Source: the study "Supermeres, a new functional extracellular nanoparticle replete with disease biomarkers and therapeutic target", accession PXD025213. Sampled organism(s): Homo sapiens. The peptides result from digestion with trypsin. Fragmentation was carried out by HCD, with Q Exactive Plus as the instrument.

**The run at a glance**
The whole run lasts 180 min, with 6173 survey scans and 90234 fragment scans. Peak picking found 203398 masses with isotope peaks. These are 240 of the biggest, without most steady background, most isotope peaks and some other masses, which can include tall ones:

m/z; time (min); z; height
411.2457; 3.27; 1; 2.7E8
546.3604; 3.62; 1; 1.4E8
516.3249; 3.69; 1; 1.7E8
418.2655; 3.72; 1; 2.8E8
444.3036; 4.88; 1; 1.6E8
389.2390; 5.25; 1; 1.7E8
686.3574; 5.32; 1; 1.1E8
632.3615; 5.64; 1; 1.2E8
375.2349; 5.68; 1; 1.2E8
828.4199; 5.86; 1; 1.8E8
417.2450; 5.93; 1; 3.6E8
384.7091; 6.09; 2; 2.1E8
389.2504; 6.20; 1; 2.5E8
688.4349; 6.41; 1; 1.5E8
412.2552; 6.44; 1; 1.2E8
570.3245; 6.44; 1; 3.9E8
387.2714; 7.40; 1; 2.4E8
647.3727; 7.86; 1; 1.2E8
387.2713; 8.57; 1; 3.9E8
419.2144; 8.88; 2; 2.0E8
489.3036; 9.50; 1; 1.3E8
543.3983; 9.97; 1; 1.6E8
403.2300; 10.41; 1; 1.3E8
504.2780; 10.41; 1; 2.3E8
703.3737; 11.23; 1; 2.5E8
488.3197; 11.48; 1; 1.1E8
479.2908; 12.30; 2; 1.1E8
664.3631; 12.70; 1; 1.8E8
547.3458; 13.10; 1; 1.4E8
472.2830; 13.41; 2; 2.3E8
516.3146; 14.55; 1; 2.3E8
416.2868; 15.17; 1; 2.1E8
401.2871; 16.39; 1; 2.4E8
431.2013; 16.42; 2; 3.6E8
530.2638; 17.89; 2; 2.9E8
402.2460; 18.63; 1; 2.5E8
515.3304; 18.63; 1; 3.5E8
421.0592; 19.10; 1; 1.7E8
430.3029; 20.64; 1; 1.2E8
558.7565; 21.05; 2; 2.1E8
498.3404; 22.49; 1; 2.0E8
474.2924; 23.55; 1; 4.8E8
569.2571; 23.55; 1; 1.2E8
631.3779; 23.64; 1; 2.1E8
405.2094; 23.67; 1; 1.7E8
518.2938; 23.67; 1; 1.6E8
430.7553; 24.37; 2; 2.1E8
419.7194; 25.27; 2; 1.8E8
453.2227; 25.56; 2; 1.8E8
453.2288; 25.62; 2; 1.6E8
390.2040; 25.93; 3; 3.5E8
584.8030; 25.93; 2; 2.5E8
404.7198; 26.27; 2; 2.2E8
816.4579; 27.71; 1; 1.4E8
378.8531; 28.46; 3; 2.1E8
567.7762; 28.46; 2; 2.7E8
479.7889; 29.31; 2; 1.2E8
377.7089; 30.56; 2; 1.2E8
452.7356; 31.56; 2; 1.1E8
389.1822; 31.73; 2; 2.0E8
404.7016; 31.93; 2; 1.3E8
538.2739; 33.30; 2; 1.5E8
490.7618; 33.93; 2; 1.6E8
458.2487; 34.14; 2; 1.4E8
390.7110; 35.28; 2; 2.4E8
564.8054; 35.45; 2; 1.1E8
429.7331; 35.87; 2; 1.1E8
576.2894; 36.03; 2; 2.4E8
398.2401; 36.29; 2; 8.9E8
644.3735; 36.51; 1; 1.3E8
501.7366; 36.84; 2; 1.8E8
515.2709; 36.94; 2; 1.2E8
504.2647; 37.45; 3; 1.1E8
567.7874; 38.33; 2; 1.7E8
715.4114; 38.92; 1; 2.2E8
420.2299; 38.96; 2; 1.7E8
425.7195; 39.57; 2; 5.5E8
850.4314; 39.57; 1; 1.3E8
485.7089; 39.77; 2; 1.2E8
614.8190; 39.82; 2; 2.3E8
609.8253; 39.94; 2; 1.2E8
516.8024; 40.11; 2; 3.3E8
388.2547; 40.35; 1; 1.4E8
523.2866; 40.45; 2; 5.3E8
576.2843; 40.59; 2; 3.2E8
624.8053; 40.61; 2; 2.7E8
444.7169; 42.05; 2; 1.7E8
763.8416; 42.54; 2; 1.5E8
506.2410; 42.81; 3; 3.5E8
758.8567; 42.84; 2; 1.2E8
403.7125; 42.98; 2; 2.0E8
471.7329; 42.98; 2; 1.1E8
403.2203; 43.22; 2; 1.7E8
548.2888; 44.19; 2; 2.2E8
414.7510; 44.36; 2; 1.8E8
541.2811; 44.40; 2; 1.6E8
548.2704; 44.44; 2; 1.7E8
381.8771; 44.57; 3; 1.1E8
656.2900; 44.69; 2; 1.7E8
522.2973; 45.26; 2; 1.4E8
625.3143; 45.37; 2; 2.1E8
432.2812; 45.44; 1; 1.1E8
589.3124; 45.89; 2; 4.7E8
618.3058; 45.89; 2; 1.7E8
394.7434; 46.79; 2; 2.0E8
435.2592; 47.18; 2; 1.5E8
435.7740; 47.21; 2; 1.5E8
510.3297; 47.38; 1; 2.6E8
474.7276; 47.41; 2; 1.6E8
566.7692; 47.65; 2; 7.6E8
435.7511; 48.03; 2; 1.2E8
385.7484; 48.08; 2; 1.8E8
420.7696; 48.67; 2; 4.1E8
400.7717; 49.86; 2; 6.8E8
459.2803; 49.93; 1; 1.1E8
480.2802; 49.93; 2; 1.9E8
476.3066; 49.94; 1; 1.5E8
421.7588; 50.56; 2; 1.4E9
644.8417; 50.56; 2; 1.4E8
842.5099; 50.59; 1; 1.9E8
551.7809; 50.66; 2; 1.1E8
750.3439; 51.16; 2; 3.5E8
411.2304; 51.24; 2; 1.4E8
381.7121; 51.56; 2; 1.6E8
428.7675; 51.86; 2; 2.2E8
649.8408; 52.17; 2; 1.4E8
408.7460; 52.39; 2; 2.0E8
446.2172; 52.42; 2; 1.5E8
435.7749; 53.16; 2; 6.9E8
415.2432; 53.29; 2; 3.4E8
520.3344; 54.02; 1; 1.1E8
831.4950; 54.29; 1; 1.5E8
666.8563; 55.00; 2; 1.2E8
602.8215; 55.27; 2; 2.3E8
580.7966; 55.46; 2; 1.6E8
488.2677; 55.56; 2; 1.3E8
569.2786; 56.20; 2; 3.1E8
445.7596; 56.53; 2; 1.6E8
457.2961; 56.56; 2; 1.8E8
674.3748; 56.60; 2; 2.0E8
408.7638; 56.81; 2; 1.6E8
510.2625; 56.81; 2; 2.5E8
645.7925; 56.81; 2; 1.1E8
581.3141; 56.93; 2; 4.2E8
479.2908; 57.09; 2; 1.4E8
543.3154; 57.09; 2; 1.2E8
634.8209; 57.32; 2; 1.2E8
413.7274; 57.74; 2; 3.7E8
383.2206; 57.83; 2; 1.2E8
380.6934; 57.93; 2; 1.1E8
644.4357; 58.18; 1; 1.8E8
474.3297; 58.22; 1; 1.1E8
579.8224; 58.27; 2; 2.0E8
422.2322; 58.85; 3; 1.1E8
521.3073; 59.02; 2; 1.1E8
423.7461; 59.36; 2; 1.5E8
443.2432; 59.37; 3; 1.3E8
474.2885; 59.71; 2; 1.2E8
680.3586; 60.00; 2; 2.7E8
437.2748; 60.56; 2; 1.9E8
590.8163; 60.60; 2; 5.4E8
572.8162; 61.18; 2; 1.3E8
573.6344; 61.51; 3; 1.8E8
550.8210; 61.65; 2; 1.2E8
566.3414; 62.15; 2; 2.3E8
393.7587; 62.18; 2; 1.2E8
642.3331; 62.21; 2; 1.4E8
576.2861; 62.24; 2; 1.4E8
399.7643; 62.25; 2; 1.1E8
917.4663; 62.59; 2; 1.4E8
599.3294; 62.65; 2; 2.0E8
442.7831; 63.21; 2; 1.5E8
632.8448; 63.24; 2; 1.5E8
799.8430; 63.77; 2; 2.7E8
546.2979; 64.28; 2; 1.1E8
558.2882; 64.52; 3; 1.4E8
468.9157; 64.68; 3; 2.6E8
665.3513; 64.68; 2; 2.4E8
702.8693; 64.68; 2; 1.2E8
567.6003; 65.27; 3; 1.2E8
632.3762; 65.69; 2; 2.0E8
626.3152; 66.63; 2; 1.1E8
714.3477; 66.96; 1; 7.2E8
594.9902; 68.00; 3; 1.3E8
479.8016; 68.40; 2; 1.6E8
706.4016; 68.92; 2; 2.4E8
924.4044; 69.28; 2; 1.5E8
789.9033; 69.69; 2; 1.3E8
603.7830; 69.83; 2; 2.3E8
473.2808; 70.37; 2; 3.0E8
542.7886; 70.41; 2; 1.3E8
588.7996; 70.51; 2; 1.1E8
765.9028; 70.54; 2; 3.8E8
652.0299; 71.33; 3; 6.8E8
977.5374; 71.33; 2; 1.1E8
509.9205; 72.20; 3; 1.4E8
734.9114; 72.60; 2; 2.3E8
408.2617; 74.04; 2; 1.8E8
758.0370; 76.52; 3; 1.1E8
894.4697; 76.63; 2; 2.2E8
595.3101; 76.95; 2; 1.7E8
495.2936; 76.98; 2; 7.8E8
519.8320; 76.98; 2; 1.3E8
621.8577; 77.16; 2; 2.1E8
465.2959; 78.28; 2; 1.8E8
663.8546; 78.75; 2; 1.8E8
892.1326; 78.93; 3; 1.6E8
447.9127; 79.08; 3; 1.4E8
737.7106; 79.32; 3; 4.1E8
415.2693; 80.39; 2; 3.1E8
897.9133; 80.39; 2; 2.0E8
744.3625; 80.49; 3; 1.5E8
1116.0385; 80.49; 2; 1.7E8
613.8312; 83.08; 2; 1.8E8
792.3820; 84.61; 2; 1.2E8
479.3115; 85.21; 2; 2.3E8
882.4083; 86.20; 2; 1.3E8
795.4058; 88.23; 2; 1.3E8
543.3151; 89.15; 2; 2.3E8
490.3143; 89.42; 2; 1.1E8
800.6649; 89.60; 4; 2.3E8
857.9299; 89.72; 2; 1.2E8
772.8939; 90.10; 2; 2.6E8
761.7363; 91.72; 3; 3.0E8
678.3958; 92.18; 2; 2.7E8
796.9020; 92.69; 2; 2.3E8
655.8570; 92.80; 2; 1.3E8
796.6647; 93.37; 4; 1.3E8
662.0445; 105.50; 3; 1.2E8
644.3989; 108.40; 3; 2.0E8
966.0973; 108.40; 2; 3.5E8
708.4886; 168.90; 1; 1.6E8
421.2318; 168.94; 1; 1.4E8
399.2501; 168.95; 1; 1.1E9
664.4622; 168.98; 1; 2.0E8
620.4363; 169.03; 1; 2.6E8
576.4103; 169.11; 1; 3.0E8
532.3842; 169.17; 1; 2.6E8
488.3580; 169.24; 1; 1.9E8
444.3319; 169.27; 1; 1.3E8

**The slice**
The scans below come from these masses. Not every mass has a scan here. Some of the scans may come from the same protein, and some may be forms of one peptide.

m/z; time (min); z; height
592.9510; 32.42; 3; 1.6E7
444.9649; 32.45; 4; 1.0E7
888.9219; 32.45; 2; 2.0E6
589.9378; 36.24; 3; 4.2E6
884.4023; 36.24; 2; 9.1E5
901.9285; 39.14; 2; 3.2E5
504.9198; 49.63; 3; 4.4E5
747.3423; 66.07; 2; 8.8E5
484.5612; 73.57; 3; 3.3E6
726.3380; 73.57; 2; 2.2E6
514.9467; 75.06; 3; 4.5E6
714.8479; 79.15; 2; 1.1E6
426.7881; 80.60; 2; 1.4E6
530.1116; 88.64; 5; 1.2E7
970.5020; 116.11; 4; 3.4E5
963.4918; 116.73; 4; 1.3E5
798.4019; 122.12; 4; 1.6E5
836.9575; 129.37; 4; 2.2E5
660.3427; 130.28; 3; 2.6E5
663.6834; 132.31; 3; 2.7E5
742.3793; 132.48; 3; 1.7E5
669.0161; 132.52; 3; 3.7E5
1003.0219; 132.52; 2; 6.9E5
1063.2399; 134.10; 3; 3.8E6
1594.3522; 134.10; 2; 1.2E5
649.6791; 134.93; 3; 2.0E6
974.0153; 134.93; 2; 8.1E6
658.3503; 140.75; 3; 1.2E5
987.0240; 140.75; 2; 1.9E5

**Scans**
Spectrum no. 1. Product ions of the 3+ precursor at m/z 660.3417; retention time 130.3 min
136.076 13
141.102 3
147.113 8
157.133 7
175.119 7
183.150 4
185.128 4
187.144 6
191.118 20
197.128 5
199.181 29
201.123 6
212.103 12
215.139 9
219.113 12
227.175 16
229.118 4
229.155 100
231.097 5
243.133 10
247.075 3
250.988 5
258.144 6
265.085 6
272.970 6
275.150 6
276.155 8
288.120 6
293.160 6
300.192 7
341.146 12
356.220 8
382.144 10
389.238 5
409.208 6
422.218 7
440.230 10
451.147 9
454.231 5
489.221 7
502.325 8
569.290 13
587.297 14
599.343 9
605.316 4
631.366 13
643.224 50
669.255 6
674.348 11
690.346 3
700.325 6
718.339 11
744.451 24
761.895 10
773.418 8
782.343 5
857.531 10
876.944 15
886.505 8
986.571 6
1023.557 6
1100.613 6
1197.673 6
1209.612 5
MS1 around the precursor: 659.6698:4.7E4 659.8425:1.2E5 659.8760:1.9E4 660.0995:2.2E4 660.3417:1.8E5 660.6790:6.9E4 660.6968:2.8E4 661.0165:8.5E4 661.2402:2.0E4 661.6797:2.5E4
Proposed peptides:
- AFM(+31.99)TADLPNELIELLEK (90%)
Fragment annotation: 147.113 is y1; 191.118 is a2; 219.113 is b2; 258.144 is y2-H2O; 276.155 is y2; 288.120 is int(TAD); 341.146 is int(PNE); 356.220 is int(ELI); 382.144 is b3; 389.238 is y3; 451.147 is int(M(+31.99)TAD); 454.231 is int(LPNE); 502.325 is y4; 599.343 is y10++; 631.366 is y5; 669.255 is b6; 744.451 is y6; 782.343 is b7; 857.531 is y7; 986.571 is y8; 1100.613 is y9; 1197.673 is y10

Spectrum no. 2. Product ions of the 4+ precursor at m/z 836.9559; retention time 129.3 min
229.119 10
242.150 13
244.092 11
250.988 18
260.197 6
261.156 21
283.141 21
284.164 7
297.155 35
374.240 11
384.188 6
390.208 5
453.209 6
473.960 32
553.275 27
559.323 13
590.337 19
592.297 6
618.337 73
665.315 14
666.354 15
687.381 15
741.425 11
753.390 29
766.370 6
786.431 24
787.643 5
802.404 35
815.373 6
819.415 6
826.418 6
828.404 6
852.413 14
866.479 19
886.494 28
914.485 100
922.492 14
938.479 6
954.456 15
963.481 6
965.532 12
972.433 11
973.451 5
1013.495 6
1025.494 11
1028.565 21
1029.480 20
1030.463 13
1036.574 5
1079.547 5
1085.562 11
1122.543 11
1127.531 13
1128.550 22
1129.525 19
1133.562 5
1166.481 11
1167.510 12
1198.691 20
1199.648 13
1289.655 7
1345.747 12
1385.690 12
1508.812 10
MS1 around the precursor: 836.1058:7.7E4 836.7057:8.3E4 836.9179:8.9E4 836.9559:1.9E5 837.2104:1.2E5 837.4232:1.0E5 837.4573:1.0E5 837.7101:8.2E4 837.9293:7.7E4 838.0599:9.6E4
Proposed peptides:
- RFQSVPAQPGQTSPLLQYFGILLDQGQLNK isolated at M+1 (75%)
- RFQSVPAQPGQ(+0.98)TSPLLQYFGILLDQGQLNK (10%)
- something else (15%)
Fragment annotation under the best match: 261.156 is y2; 283.141 is int(QPG); 297.155 is int(PAQ); 374.240 is y3; 384.188 is int(PGQT); 559.323 is y5; 590.337 is a5; 618.337 is b5; 687.381 is y6; 786.431 is b7; 802.404 is y7; 866.479 is y15-H2O++; 886.494 is a8; 914.485 is b8; 1028.565 is y9; 1198.691 is y11; 1345.747 is y12; 1508.812 is y13

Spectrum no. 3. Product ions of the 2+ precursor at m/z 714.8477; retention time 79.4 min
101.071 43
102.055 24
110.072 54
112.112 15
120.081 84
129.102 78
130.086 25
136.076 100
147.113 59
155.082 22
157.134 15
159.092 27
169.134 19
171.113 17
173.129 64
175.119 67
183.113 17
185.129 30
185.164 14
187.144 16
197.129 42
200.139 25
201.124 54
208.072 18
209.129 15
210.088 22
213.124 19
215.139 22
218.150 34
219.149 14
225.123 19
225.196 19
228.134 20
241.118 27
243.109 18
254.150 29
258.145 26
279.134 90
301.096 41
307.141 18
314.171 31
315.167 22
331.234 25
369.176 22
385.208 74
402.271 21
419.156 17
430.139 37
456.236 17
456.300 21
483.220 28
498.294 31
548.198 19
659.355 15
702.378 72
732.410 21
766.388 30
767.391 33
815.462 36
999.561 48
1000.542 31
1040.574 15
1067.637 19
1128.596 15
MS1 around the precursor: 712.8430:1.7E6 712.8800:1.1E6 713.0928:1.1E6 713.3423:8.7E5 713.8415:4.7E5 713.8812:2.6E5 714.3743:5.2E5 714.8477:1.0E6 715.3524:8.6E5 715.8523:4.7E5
Proposed peptides:
- (+26.02)-C(+57.02)NEPAVWSQLAK (90%)
Fragment annotation: 101.071 is Imm-Q; 102.055 is Imm-E; 129.102 is y1-H2O; 130.086 is y1-NH3; 147.113 is y1; 159.092 is Imm-W; 200.139 is y2-H2O; 201.124 is y2-NH3; 218.150 is y2; 301.096 is b2; 331.234 is y3; 430.139 is b3; 732.410 is y6; 999.561 is y9; 1128.596 is y10

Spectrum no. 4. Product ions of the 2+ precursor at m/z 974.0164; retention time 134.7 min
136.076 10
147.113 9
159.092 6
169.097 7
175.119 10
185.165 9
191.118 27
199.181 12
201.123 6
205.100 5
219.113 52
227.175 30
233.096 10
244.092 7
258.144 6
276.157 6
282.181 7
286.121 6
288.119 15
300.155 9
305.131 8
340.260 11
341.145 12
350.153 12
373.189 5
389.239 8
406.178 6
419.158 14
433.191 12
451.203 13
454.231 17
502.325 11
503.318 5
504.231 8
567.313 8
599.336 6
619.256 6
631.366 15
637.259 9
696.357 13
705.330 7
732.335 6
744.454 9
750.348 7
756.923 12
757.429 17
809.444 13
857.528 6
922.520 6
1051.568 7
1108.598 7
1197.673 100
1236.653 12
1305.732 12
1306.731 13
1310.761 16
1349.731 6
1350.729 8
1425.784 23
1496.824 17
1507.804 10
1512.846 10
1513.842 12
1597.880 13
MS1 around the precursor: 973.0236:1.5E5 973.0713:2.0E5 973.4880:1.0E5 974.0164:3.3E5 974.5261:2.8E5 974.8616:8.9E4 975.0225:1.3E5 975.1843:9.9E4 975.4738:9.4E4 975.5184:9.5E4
Compared with scan 1, the neutral mass is about 31.99 Da lighter. The peaks in common include scan 1's y2, y3, y4, y5, y6, y7, y10 and y10++. Shifted by that mass: scan 1's b3 to 350.153, b6 to 637.259, b7 to 750.348.
Proposed peptides:
- AFMTADLPNELIELLEK (99%)
Fragment annotation: 147.113 is y1; 191.118 is a2; 199.181 is int(LI-CO); 205.100 is int(MT-CO); 219.113 is b2; 227.175 is int(LI); 233.096 is int(MT); 244.092 is int(NE); 258.144 is y2-H2O; 276.157 is y2; 288.119 is int(TAD); 300.155 is int(ADL); 341.145 is int(PNE); 350.153 is b3; 389.239 is y3; 419.158 is int(MTAD); 433.191 is b4-H2O; 451.203 is b4; 454.231 is int(LPNE); 502.325 is y4; 504.231 is b5-H2O; 567.313 is int(PNELI); 599.336 is y10++; 619.256 is b6-H2O; 631.366 is y5; 637.259 is b6; 696.357 is int(PNELIE); 732.335 is b7-H2O; 744.454 is y6; 750.348 is b7; 857.528 is y7; 1197.673 is y10; 1310.761 is y11; 1425.784 is y12; 1496.824 is y13; 1597.880 is y14

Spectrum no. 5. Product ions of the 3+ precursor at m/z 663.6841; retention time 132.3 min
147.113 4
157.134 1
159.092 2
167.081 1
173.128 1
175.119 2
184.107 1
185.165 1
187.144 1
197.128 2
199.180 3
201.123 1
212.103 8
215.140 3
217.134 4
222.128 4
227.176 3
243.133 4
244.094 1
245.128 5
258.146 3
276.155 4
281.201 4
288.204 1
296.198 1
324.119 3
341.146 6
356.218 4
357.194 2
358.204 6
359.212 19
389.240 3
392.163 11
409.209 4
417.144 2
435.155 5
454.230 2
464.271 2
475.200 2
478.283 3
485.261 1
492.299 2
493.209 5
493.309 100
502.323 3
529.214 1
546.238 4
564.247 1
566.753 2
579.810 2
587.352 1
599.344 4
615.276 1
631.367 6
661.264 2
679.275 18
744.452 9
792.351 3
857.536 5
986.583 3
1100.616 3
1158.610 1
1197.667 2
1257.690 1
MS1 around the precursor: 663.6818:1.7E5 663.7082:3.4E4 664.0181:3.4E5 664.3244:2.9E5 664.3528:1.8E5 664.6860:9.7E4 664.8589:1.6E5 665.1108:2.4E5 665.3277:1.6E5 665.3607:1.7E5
Against scan 4, this peptide measures about 42.01 Da heavier. The peaks in common include scan 4's y2, y3, y4, y5, y6, y7, y10 and y10++. Moved by the same mass: scan 4's b3 to 392.163, b4 to 493.209, b6 to 679.275, b7 to 792.351.
Proposed peptides:
- (+26.02)-AFM(+15.99)TADLPNELIELLEK (90%)
Fragment annotation: 147.113 is y1; 217.134 is a2; 245.128 is b2; 258.146 is y2-H2O; 276.155 is y2; 341.146 is int(PNE); 356.218 is int(ELI); 389.240 is y3; 392.163 is b3; 435.155 is int(M(+15.99)TAD); 454.230 is int(LPNE); 475.200 is b4-H2O; 485.261 is int(ELIE); 493.209 is b4; 502.323 is y4; 546.238 is b5-H2O; 564.247 is b5; 599.344 is y10++; 615.276 is b6-CH4SO; 631.367 is y5; 661.264 is b6-H2O; 679.275 is b6; 744.452 is y6; 792.351 is b7; 857.536 is y7; 986.583 is y8; 1100.616 is y9; 1197.667 is y10

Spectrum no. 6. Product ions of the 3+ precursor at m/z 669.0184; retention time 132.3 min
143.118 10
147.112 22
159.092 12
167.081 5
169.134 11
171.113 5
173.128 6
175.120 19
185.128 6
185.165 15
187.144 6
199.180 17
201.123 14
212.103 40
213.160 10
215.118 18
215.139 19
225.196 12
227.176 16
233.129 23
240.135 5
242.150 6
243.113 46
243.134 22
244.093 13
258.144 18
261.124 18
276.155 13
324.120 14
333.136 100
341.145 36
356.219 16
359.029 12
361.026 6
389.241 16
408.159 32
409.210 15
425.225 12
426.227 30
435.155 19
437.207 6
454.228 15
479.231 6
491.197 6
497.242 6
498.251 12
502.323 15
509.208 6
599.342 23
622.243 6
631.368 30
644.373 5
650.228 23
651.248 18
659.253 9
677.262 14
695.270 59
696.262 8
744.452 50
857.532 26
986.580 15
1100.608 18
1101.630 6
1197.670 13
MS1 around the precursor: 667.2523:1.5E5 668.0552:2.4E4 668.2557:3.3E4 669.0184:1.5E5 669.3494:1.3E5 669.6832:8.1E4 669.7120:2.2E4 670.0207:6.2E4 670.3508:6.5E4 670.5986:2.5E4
Against scan 5, this peptide measures about 16.00 Da heavier. Recurring here: that scan's y4, y5, y6, y7, y8, y9, y10 and y10++. Moved by the same mass: that scan's b2 to 261.124, b3 to 408.159, b4 to 509.208, b6 to 695.270.
Proposed peptides:
- (+42.01)-AFM(+15.99)TADLPNELIELLEK (90%)
Fragment annotation: 147.112 is y1; 199.180 is int(LI-CO); 212.103 is int(PN); 215.139 is int(EL-CO); 227.176 is int(LI); 233.129 is a2; 243.113 is b2-H2O; 243.134 is int(EL); 244.093 is int(NE); 258.144 is y2-H2O; 261.124 is b2; 276.155 is y2; 341.145 is int(PNE); 356.219 is int(ELI); 389.241 is y3; 408.159 is b3; 435.155 is int(M(+15.99)TAD); 454.228 is int(LPNE); 491.197 is b4-H2O; 502.323 is y4; 509.208 is b4; 599.342 is y10++; 631.368 is y5; 677.262 is b6-H2O; 695.270 is b6; 744.452 is y6; 857.532 is y7; 986.580 is y8; 1100.608 is y9; 1197.670 is y10

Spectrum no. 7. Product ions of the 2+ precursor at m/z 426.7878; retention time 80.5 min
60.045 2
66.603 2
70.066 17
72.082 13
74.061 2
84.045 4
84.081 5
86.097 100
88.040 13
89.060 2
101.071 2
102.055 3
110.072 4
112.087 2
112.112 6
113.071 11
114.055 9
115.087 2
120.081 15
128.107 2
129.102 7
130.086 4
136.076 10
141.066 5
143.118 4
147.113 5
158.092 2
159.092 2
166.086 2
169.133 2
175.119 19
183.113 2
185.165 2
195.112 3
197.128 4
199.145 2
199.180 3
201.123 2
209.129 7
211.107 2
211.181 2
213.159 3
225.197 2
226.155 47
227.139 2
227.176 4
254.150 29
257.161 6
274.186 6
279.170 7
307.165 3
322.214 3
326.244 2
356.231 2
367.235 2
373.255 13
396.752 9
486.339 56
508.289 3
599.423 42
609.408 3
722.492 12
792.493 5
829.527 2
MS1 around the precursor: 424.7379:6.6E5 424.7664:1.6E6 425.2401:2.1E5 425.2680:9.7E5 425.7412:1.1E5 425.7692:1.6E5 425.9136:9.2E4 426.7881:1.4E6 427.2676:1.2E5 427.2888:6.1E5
Proposed peptides:
- (+26.02)-NLILVVR (90%)
Fragment annotation: 72.082 is Imm-V; 86.097 is Imm-L/I; 112.087 is Imm-R-NH3; 113.071 is a1; 141.066 is b1; 158.092 is y1-NH3; 175.119 is y1; 185.165 is int(LV-CO); 199.145 is int(VV); 199.180 is int(LI-CO); 213.159 is int(LV); 226.155 is a2; 227.176 is int(LI); 254.150 is b2; 257.161 is y2-NH3; 274.186 is y2; 326.244 is int(ILV); 356.231 is y3-NH3; 367.235 is b3; 373.255 is y3; 486.339 is y4; 599.423 is y5

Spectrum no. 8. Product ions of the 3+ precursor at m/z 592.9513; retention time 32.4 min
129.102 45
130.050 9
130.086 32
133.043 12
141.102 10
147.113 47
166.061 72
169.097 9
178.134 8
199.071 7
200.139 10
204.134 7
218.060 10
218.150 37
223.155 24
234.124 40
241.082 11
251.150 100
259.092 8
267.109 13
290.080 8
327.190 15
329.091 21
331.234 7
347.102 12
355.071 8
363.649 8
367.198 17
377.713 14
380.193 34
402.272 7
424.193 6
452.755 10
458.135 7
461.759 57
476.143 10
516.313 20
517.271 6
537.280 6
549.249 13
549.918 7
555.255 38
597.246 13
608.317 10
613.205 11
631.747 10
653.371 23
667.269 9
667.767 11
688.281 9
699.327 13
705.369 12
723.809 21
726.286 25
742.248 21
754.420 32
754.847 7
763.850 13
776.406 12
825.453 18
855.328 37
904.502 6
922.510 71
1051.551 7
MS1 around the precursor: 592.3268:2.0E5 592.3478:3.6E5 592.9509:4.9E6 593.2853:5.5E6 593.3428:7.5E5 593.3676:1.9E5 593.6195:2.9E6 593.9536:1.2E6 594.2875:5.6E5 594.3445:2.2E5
Proposed peptides:
- IHEGC(+57.02)EEPATHNALAK (99%)
Fragment annotation: 129.102 is y1-H2O; 130.086 is y1-NH3; 133.043 is Imm-C(cam); 141.102 is int(PA-CO); 147.113 is y1; 169.097 is int(PA); 200.139 is y2-H2O; 218.060 is int(GC(+57.02)); 218.150 is y2; 223.155 is a2; 241.082 is int(EE-H2O); 251.150 is b2; 259.092 is int(EE); 267.109 is int(HE); 290.080 is int(C(+57.02)E); 327.190 is y6++; 329.091 is int(EGC(+57.02)-H2O); 331.234 is y3; 347.102 is int(EGC(+57.02)); 363.649 is b6++; 377.713 is y7++; 380.193 is b3; 402.272 is y4; 424.193 is int(ATHN); 452.755 is y9-H2O++; 461.759 is y9++; 476.143 is int(EGC(+57.02)E); 516.313 is y5; 517.271 is y10-H2O++; 555.255 is y15+++; 597.246 is b5; 653.371 is y6; 688.281 is b12++; 699.327 is y13++; 723.809 is b13++; 726.286 is b6; 754.420 is y7; 754.847 is y14-H2O++; 763.850 is y14++; 825.453 is y8; 855.328 is b7; 904.502 is y9-H2O; 922.510 is y9; 1051.551 is y10

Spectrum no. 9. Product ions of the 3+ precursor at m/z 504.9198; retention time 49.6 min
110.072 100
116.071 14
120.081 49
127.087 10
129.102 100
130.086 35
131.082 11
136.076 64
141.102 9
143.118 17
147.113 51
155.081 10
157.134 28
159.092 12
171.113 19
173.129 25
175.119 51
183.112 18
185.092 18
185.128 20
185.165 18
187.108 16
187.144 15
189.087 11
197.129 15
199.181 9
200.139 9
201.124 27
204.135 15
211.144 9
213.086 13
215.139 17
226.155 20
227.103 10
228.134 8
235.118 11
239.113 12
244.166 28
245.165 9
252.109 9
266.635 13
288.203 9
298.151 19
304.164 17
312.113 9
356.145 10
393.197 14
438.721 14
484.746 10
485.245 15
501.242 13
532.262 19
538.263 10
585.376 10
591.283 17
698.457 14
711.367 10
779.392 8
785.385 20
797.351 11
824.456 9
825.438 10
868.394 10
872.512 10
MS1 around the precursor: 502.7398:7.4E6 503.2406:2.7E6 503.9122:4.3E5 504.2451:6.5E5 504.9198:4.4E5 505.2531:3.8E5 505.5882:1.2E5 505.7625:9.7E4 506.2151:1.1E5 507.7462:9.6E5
Proposed peptides:
- (+26.02)-RDPHLAC(+57.02)VAYER (60%)
- something else (40%)
Fragment annotation: 110.072 is Imm-H; 136.076 is Imm-Y; 175.119 is y1; 266.635 is b4++; 298.151 is b2; 304.164 is y2; 532.262 is b4; 538.263 is y4; 797.351 is y6; 868.394 is y7

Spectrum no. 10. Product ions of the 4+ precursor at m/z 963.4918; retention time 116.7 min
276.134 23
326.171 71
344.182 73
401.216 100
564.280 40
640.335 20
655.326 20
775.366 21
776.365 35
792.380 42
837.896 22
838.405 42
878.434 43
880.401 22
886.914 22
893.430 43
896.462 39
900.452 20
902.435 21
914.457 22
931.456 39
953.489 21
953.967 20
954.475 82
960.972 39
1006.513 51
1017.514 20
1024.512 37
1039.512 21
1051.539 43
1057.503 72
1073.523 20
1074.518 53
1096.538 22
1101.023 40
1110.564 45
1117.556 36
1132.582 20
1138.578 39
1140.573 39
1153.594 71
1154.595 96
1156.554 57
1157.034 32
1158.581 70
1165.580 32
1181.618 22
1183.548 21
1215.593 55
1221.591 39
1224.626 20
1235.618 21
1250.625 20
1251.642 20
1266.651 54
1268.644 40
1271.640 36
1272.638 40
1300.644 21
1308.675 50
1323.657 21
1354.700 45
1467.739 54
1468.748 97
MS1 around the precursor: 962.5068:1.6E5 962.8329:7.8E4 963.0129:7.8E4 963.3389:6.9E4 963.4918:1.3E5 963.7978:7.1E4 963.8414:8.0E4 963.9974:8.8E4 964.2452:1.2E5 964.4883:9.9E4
Proposed peptides:
- FQEHLQLQNLGINPANIGFSTLTM(+15.99)ESDKFIC(+57.02)IR (90%)
Fragment annotation: 276.134 is b2; 655.326 is b5; 896.462 is b7; 900.452 is b16-H2O++; 960.972 is y16++; 1006.513 is b8-H2O; 1017.514 is y17++; 1024.512 is b8; 1074.518 is y18++; 1101.023 is y19-H2O++; 1110.564 is a9; 1138.578 is b9; 1153.594 is b21-NH3++; 1158.581 is y20++; 1215.593 is y21++; 1250.625 is y10-CH4SO; 1251.642 is b10; 1268.644 is y23-CH4SO++; 1300.644 is y23++; 1308.675 is b11

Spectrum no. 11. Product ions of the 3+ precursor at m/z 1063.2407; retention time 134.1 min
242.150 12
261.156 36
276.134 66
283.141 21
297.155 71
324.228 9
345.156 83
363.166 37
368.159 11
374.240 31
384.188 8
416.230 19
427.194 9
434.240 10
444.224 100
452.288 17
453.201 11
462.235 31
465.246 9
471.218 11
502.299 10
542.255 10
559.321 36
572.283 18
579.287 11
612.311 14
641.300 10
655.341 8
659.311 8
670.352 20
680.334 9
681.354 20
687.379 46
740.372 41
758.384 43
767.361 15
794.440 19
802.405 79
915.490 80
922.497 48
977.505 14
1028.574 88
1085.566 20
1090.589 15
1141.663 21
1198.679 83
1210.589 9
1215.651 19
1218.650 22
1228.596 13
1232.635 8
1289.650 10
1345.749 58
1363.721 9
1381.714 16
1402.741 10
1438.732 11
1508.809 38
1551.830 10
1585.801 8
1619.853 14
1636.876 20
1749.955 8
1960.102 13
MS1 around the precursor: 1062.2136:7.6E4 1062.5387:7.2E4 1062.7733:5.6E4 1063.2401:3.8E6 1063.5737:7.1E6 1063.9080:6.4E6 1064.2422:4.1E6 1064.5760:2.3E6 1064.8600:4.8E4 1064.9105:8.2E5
Proposed peptides:
- FQSVPAQPGQTSPLLQYFGILLDQGQLNK (99%)
Fragment annotation: 242.150 is int(LQ); 261.156 is y2; 276.134 is b2; 283.141 is int(QPG); 297.155 is int(PAQ); 324.228 is int(PLL); 345.156 is b3-H2O; 363.166 is b3; 368.159 is int(YFG); 374.240 is y3; 384.188 is int(PGQT); 434.240 is a4; 444.224 is b4-H2O; 452.288 is int(PLLQ); 462.235 is b4; 471.218 is int(PGQTS); 502.299 is y4; 559.321 is y5; 579.287 is int(PAQPGQ); 612.311 is b6-H2O; 670.352 is y6-NH3; 687.379 is y6; 740.372 is b7-H2O; 758.384 is b7; 802.405 is y7; 915.490 is y8; 1028.574 is y9; 1141.663 is y10; 1198.679 is y11; 1210.589 is b12-H2O; 1215.651 is y22++; 1228.596 is b12; 1345.749 is y12; 1363.721 is y25++; 1438.732 is b14; 1508.809 is y13; 1551.830 is b15; 1619.853 is y14-NH3; 1636.876 is y14; 1749.955 is y15; 1960.102 is y17

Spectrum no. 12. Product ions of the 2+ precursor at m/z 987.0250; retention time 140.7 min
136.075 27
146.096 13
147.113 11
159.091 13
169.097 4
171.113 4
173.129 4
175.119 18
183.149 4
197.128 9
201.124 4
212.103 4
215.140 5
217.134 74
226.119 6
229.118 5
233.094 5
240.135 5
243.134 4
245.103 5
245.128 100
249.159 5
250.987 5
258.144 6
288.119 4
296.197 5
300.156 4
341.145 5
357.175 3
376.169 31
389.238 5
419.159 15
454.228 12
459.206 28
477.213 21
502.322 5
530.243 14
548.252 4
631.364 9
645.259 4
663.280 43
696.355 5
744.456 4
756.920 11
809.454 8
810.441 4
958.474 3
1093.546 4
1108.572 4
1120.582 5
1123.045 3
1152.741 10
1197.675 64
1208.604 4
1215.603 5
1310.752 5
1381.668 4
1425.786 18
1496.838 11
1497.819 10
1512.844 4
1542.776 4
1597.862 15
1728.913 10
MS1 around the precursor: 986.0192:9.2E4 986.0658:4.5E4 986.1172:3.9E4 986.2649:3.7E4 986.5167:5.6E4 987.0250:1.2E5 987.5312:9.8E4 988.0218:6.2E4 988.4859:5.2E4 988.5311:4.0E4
Relative to scan 5, the neutral mass is about 16.00 Da lighter. The peaks in common include that scan's b2, y1, y3, y4, y5, y6 and y10. Moved by the same mass: that scan's b3 to 376.169, b4 to 477.213, b5 to 548.252, b6 to 663.280.
Proposed peptides:
- (+26.02)-AFMTADLPNELIELLEK (90%)
Fragment annotation: 147.113 is y1; 201.124 is int(DL-CO); 212.103 is int(PN); 215.140 is int(EL-CO); 217.134 is a2; 229.118 is int(DL); 233.094 is int(MT); 243.134 is int(EL); 245.128 is b2; 258.144 is y2-H2O; 288.119 is int(TAD); 300.156 is int(ADL); 341.145 is int(PNE); 357.175 is int(NEL); 376.169 is b3; 389.238 is y3; 419.159 is int(MTAD); 454.228 is int(LPNE); 459.206 is b4-H2O; 477.213 is b4; 502.322 is y4; 530.243 is b5-H2O; 548.252 is b5; 631.364 is y5; 645.259 is b6-H2O; 663.280 is b6; 696.355 is int(PNELIE); 744.456 is y6; 1197.675 is y10; 1310.752 is y11; 1425.786 is y12; 1496.838 is y13; 1597.862 is y14; 1728.913 is y15

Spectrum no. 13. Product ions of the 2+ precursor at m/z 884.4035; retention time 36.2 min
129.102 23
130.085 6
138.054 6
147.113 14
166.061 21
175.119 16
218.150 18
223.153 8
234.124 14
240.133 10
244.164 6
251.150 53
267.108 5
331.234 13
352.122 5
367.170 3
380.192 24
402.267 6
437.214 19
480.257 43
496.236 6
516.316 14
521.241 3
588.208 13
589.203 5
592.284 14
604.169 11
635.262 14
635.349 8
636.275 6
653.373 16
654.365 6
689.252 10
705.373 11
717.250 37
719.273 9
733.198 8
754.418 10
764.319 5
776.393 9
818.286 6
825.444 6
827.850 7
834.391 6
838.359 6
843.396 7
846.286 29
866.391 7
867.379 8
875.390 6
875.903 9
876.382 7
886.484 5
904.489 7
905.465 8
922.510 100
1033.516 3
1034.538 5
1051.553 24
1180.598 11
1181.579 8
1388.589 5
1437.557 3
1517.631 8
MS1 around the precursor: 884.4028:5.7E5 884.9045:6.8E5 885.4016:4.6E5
Against scan 8, the neutral mass is about 9.04 Da lighter. Recurring here: scan 8's y2, y3, y4, y5, y6, y7, y9 and y10. Moved by the same mass: scan 8's b5 to 588.208, b6 to 717.250, b7 to 846.286.
Proposed peptides:
- IHEGC(+47.98)EEPATHNALAK (90%)
Fragment annotation: 129.102 is y1-H2O; 130.085 is y1-NH3; 147.113 is y1; 218.150 is y2; 223.153 is a2; 251.150 is b2; 267.108 is int(HE); 331.234 is y3; 380.192 is b3; 402.267 is y4; 437.214 is b4; 516.316 is y5; 588.208 is b5; 592.284 is int(PATHNA); 653.373 is y6; 689.252 is a6; 717.250 is b6; 754.418 is y7; 846.286 is b7; 875.390 is p-H2O++; 922.510 is y9; 1051.553 is y10; 1180.598 is y11; 1437.557 is b13

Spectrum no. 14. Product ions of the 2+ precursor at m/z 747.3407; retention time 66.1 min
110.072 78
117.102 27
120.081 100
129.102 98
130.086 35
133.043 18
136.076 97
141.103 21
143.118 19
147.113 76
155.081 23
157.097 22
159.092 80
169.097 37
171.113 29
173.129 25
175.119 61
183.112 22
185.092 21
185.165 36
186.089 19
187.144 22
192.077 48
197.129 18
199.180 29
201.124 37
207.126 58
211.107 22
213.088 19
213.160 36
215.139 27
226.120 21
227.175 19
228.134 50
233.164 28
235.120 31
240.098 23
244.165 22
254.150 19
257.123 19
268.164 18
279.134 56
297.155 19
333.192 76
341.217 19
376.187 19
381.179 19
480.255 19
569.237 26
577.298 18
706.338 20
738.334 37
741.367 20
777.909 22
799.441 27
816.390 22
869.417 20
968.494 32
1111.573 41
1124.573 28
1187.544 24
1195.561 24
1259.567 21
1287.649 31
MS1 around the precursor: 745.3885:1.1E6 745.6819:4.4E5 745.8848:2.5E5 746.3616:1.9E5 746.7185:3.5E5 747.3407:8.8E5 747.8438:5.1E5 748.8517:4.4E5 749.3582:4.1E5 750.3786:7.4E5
Proposed peptides:
- (+26.02)-AHTM(+15.99)TDDVTFWK (30%)
- something else (70%)
Fragment annotation: 110.072 is Imm-H; 120.081 is Imm-F; 129.102 is y1-H2O; 130.086 is y1-NH3; 147.113 is y1; 159.092 is Imm-W; 207.126 is a2; 235.120 is b2; 333.192 is y2; 480.255 is y3; 738.334 is p-H2O++; 1195.561 is y10-CH4SO; 1259.567 is y10

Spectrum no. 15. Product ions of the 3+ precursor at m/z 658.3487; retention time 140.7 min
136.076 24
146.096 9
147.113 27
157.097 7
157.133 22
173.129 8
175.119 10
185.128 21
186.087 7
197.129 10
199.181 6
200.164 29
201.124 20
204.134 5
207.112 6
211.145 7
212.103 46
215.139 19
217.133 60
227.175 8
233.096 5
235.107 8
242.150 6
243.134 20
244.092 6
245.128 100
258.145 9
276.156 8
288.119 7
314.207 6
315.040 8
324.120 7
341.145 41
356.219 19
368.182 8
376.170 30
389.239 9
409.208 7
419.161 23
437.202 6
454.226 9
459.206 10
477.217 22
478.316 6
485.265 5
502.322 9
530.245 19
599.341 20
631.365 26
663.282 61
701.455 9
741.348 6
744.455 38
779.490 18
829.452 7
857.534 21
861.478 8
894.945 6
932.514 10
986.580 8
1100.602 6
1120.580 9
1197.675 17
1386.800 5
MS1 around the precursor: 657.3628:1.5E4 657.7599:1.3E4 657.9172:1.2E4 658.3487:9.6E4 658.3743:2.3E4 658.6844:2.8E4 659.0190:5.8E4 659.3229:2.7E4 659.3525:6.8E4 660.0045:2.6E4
The same neutral mass as scan 12, in a different charge state and at about the same time. The peaks in common include that scan's b4, b6, y1, y3, y4, y5, y6 and y10.
Proposed peptides:
- (+26.02)-AFMTADLPNELIELLEK (90%)
Fragment annotation: 147.113 is y1; 199.181 is int(LI-CO); 211.145 is int(LP); 212.103 is int(PN); 215.139 is int(EL-CO); 217.133 is a2; 227.175 is int(LI); 233.096 is int(MT); 243.134 is int(EL); 244.092 is int(NE); 245.128 is b2; 258.145 is y2-H2O; 276.156 is y2; 288.119 is int(TAD); 341.145 is int(PNE); 356.219 is int(ELI); 376.170 is b3; 389.239 is y3; 419.161 is int(MTAD); 459.206 is b4-H2O; 477.217 is b4; 485.265 is int(ELIE); 502.322 is y4; 530.245 is b5-H2O; 599.341 is y10++; 631.365 is y5; 663.282 is b6; 744.455 is y6; 857.534 is y7; 986.580 is y8; 1197.675 is y10

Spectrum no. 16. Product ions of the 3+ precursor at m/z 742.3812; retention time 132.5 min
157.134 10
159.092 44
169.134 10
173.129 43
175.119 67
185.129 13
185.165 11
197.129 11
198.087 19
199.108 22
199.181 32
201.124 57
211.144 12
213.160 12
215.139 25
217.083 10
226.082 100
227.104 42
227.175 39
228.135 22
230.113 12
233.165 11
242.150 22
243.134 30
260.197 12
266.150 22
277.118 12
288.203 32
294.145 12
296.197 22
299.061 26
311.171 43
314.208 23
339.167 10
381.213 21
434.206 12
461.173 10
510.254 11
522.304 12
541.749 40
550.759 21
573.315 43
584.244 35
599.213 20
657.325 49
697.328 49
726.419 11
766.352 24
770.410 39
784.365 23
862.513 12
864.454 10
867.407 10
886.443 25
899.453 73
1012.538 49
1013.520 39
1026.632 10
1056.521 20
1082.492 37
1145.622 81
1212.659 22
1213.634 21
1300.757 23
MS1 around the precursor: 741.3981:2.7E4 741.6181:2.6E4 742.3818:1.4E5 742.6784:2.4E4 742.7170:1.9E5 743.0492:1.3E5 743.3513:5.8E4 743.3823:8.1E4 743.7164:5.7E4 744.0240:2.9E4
Proposed peptides:
- (+26.02)-YHEQLSTQSLIELFESFK (75%)
- something else (25%)
Fragment annotation: 296.197 is int(SLI-H2O); 314.208 is int(SLI); 381.213 is y3; 434.206 is b7-H2O++; 510.254 is y4; 541.749 is b9-H2O++; 550.759 is b9++; 584.244 is b4; 657.325 is y5; 697.328 is b5; 766.352 is b6-H2O; 770.410 is y6; 784.365 is b6; 867.407 is b7-H2O; 899.453 is y7; 1012.538 is y8; 1082.492 is b9-H2O; 1212.659 is y10

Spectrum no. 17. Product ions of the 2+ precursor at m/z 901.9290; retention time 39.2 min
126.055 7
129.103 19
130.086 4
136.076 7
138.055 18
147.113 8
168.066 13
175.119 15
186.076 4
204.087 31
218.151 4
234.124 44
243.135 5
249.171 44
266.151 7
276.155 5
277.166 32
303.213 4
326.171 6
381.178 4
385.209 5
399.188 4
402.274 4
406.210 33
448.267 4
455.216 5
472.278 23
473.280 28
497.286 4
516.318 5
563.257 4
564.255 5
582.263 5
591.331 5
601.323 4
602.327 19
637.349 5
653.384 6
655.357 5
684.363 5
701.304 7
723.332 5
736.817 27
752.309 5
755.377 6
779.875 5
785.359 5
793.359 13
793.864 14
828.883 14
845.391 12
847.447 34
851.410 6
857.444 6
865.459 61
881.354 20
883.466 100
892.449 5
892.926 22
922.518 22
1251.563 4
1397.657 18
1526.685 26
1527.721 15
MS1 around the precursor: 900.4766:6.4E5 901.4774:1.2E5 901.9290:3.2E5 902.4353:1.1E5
Against scan 8, the neutral mass is about 26.01 Da heavier. Shared peaks include scan 8's y1, y2, y4, y5, y6 and y9. Shifted by that mass, divided by the ion's charge: scan 8's b2 to 277.166, b3 to 406.210, b6 to 752.309, b7 to 881.354, b12++ to 701.304.
Proposed peptides:
- (+26.02)-IHEGC(+57.02)EEPATHNALAK (65%)
- something else (35%)
Fragment annotation: 129.103 is y1-H2O; 130.086 is y1-NH3; 147.113 is y1; 218.151 is y2; 249.171 is a2; 277.166 is b2; 399.188 is int(EPAT); 402.274 is y4; 406.210 is b3; 516.318 is y5; 653.384 is y6; 701.304 is b12++; 736.817 is b13++; 752.309 is b6; 793.359 is b14++; 793.864 is b14++ isotope; 828.883 is b15++; 881.354 is b7; 892.926 is p-H2O++; 922.518 is y9; 1397.657 is y13; 1526.685 is y14

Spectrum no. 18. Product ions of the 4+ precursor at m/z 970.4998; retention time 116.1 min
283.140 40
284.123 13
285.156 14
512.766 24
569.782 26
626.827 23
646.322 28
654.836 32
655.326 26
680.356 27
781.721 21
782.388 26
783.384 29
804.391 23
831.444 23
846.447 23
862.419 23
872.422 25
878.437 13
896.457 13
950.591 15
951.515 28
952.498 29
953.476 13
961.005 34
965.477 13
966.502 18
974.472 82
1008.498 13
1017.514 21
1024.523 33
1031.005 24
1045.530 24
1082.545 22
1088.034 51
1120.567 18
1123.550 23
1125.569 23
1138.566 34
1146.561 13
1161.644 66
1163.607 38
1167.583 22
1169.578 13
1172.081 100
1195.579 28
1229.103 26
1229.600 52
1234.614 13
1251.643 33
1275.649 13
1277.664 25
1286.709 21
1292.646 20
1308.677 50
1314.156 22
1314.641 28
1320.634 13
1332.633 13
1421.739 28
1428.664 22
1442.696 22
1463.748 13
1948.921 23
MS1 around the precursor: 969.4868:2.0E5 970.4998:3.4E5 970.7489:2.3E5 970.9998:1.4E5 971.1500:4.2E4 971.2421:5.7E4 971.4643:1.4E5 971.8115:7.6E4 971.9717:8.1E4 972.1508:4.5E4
Proposed peptides:
- FQEHLQLQNLGINPANIGFST(+27.99)LTM(+15.99)ESDKFIC(+57.02)IR (10%)
- FQEHLQLQNLGINPANIGFSTLT(+27.99)M(+15.99)ESDKFIC(+57.02)IR (10%)
- FQEHLQLQNLGINPANIGFSTLTM(+15.99)ES(+27.99)DKFIC(+57.02)IR (10%)
- FQEHLQLQNLGINPANIGFS(+27.99)TLTM(+15.99)ESDKFIC(+57.02)IR (10%)
- something else (60%)
Fragment annotation under the best match: 283.140 is int(NPA); 285.156 is int(NLG); 512.766 is b8++; 569.782 is b9++; 646.322 is b11-NH3++; 654.836 is b11++; 655.326 is b5; 783.384 is b6; 878.437 is b7-H2O; 896.457 is b7; 951.515 is y7; 1024.523 is b8; 1120.567 is b9-H2O; 1138.566 is b9; 1167.583 is y9; 1229.600 is y21++; 1234.614 is b10-NH3; 1251.643 is b10; 1308.677 is b11; 1314.641 is y10; 1421.739 is b12; 1948.921 is y16

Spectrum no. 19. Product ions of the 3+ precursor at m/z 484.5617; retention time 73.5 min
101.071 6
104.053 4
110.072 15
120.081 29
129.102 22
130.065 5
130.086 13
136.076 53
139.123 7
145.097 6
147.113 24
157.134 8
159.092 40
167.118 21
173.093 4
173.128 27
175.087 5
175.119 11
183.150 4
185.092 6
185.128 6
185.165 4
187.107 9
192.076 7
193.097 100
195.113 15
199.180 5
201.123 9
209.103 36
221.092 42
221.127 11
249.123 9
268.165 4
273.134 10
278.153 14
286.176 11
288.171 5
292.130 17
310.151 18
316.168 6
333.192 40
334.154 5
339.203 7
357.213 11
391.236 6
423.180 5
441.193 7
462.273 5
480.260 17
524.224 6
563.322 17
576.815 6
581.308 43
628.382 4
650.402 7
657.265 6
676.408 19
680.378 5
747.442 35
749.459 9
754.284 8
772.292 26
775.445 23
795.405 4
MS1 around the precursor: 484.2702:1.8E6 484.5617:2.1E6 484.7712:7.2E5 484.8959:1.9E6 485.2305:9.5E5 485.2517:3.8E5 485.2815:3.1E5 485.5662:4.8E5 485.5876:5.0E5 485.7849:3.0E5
Proposed peptides:
- AHTMTDDVTFWK (99%)
Fragment annotation: 104.053 is Imm-M; 110.072 is Imm-H; 120.081 is Imm-F; 129.102 is y1-H2O; 130.086 is y1-NH3; 147.113 is y1; 159.092 is Imm-W; 209.103 is b2; 310.151 is b3; 316.168 is y2-NH3; 333.192 is y2; 423.180 is b4-H2O; 441.193 is b4; 480.260 is y3; 524.224 is b5-H2O; 581.308 is y4; 657.265 is b6; 680.378 is y5; 754.284 is b7-H2O; 772.292 is b7; 795.405 is y6

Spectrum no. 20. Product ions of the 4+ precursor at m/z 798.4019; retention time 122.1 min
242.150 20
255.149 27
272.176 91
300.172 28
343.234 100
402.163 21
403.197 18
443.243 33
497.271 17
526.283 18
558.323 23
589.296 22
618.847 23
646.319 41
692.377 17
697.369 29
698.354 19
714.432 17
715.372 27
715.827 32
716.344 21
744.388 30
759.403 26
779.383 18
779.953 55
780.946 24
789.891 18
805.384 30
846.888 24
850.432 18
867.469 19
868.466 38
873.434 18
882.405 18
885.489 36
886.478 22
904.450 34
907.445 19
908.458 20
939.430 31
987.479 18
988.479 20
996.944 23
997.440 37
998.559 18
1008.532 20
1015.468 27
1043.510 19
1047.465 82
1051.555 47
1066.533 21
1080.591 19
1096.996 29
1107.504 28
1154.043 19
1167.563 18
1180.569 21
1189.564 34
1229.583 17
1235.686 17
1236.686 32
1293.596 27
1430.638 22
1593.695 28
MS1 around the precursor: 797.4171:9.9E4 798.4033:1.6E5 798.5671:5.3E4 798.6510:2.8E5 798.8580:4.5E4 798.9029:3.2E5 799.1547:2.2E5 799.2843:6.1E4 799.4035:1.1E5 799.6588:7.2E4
Proposed peptides:
- WISLNTVALVTDNAVYHWSM(+15.99)EGESQPVK (90%)
Fragment annotation: 272.176 is a2; 300.172 is b2; 343.234 is y3; 402.163 is int(TDNA); 558.323 is y5; 697.369 is b6-H2O; 698.354 is b6-NH3; 715.372 is b6; 715.827 is y12++; 744.388 is y7; 846.888 is y14++; 867.469 is b8-H2O; 868.466 is b8-NH3; 873.434 is y8; 882.405 is y15++; 885.489 is b8; 939.430 is y16++; 996.944 is y17++; 997.440 is y17++ isotope; 998.559 is b9; 1015.468 is y18-CH4SO++; 1047.465 is y18++; 1080.591 is b10-NH3; 1096.996 is y19++; 1107.504 is y10; 1180.569 is y21-NH3++; 1229.583 is y22-H2O++; 1293.596 is y11; 1430.638 is y12; 1593.695 is y13

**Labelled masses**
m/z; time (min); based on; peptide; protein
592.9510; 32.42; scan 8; IHEGC(+57.02)EEPATHNALAK; CLTC
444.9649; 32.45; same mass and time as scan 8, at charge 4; IHEGC(+57.02)EEPATHNALAK; CLTC
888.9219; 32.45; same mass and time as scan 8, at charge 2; IHEGC(+57.02)EEPATHNALAK; CLTC
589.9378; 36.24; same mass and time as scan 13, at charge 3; IHEGC(+47.98)EEPATHNALAK; CLTC
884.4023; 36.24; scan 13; IHEGC(+47.98)EEPATHNALAK; CLTC
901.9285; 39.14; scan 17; (+26.02)-IHEGC(+57.02)EEPATHNALAK (uncertain); CLTC, if the peptide is right
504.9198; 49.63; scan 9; (+26.02)-RDPHLAC(+57.02)VAYER (uncertain); CLTC (or a close relative), if the peptide is right
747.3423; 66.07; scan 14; (+26.02)-AHTM(+15.99)TDDVTFWK (only a guess); CLTC, if the peptide is right
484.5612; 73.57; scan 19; AHTMTDDVTFWK; CLTC
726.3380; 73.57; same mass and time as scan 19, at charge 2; AHTMTDDVTFWK; CLTC
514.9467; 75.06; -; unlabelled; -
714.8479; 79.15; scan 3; (+26.02)-C(+57.02)NEPAVWSQLAK; CLTC
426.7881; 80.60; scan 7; (+26.02)-NLILVVR; CLTC
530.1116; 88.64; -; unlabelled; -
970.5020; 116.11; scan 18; FQEHLQLQNLGINPANIGFST(+27.99)LTM(+15.99)ESDKFIC(+57.02)IR (only a guess); CLTC, if the peptide is right
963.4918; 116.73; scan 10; FQEHLQLQNLGINPANIGFSTLTM(+15.99)ESDKFIC(+57.02)IR; CLTC
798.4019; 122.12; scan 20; WISLNTVALVTDNAVYHWSM(+15.99)EGESQPVK; CLTC
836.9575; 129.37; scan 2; RFQSVPAQPGQTSPLLQYFGILLDQGQLNK isolated at M+1 (modification uncertain); CLTC
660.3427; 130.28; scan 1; AFM(+31.99)TADLPNELIELLEK; CLTC (or a close relative)
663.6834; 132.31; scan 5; (+26.02)-AFM(+15.99)TADLPNELIELLEK; CLTC (or a close relative)
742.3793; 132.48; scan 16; (+26.02)-YHEQLSTQSLIELFESFK (uncertain); CLTC, if the peptide is right
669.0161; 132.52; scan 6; (+42.01)-AFM(+15.99)TADLPNELIELLEK; CLTC (or a close relative)
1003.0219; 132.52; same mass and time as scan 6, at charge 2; (+42.01)-AFM(+15.99)TADLPNELIELLEK; CLTC (or a close relative)
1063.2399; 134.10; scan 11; FQSVPAQPGQTSPLLQYFGILLDQGQLNK; CLTC
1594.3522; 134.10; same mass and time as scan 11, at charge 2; FQSVPAQPGQTSPLLQYFGILLDQGQLNK; CLTC
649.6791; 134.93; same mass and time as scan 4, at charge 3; AFMTADLPNELIELLEK; CLTC (or a close relative)
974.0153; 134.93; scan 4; AFMTADLPNELIELLEK; CLTC (or a close relative)
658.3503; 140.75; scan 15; (+26.02)-AFMTADLPNELIELLEK; CLTC (or a close relative)
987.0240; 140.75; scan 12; (+26.02)-AFMTADLPNELIELLEK; CLTC (or a close relative)

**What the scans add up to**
- Scans 1, 2, 3, 4, 5, 6, 7, 8, 10, 11, 12, 13, 15, 19 and 20: 9 peptides of Clathrin heavy chain 1 (CLTC, Q00610). These scans cover residues 9-41, 101-140, 400-429, 831-837, 866-881, 994-1010 and 1102-1113 of its 1675 residues. 1 of the peptides could also come from a close relative. Scans 9, 14, 16, 17 and 18 may belong here too.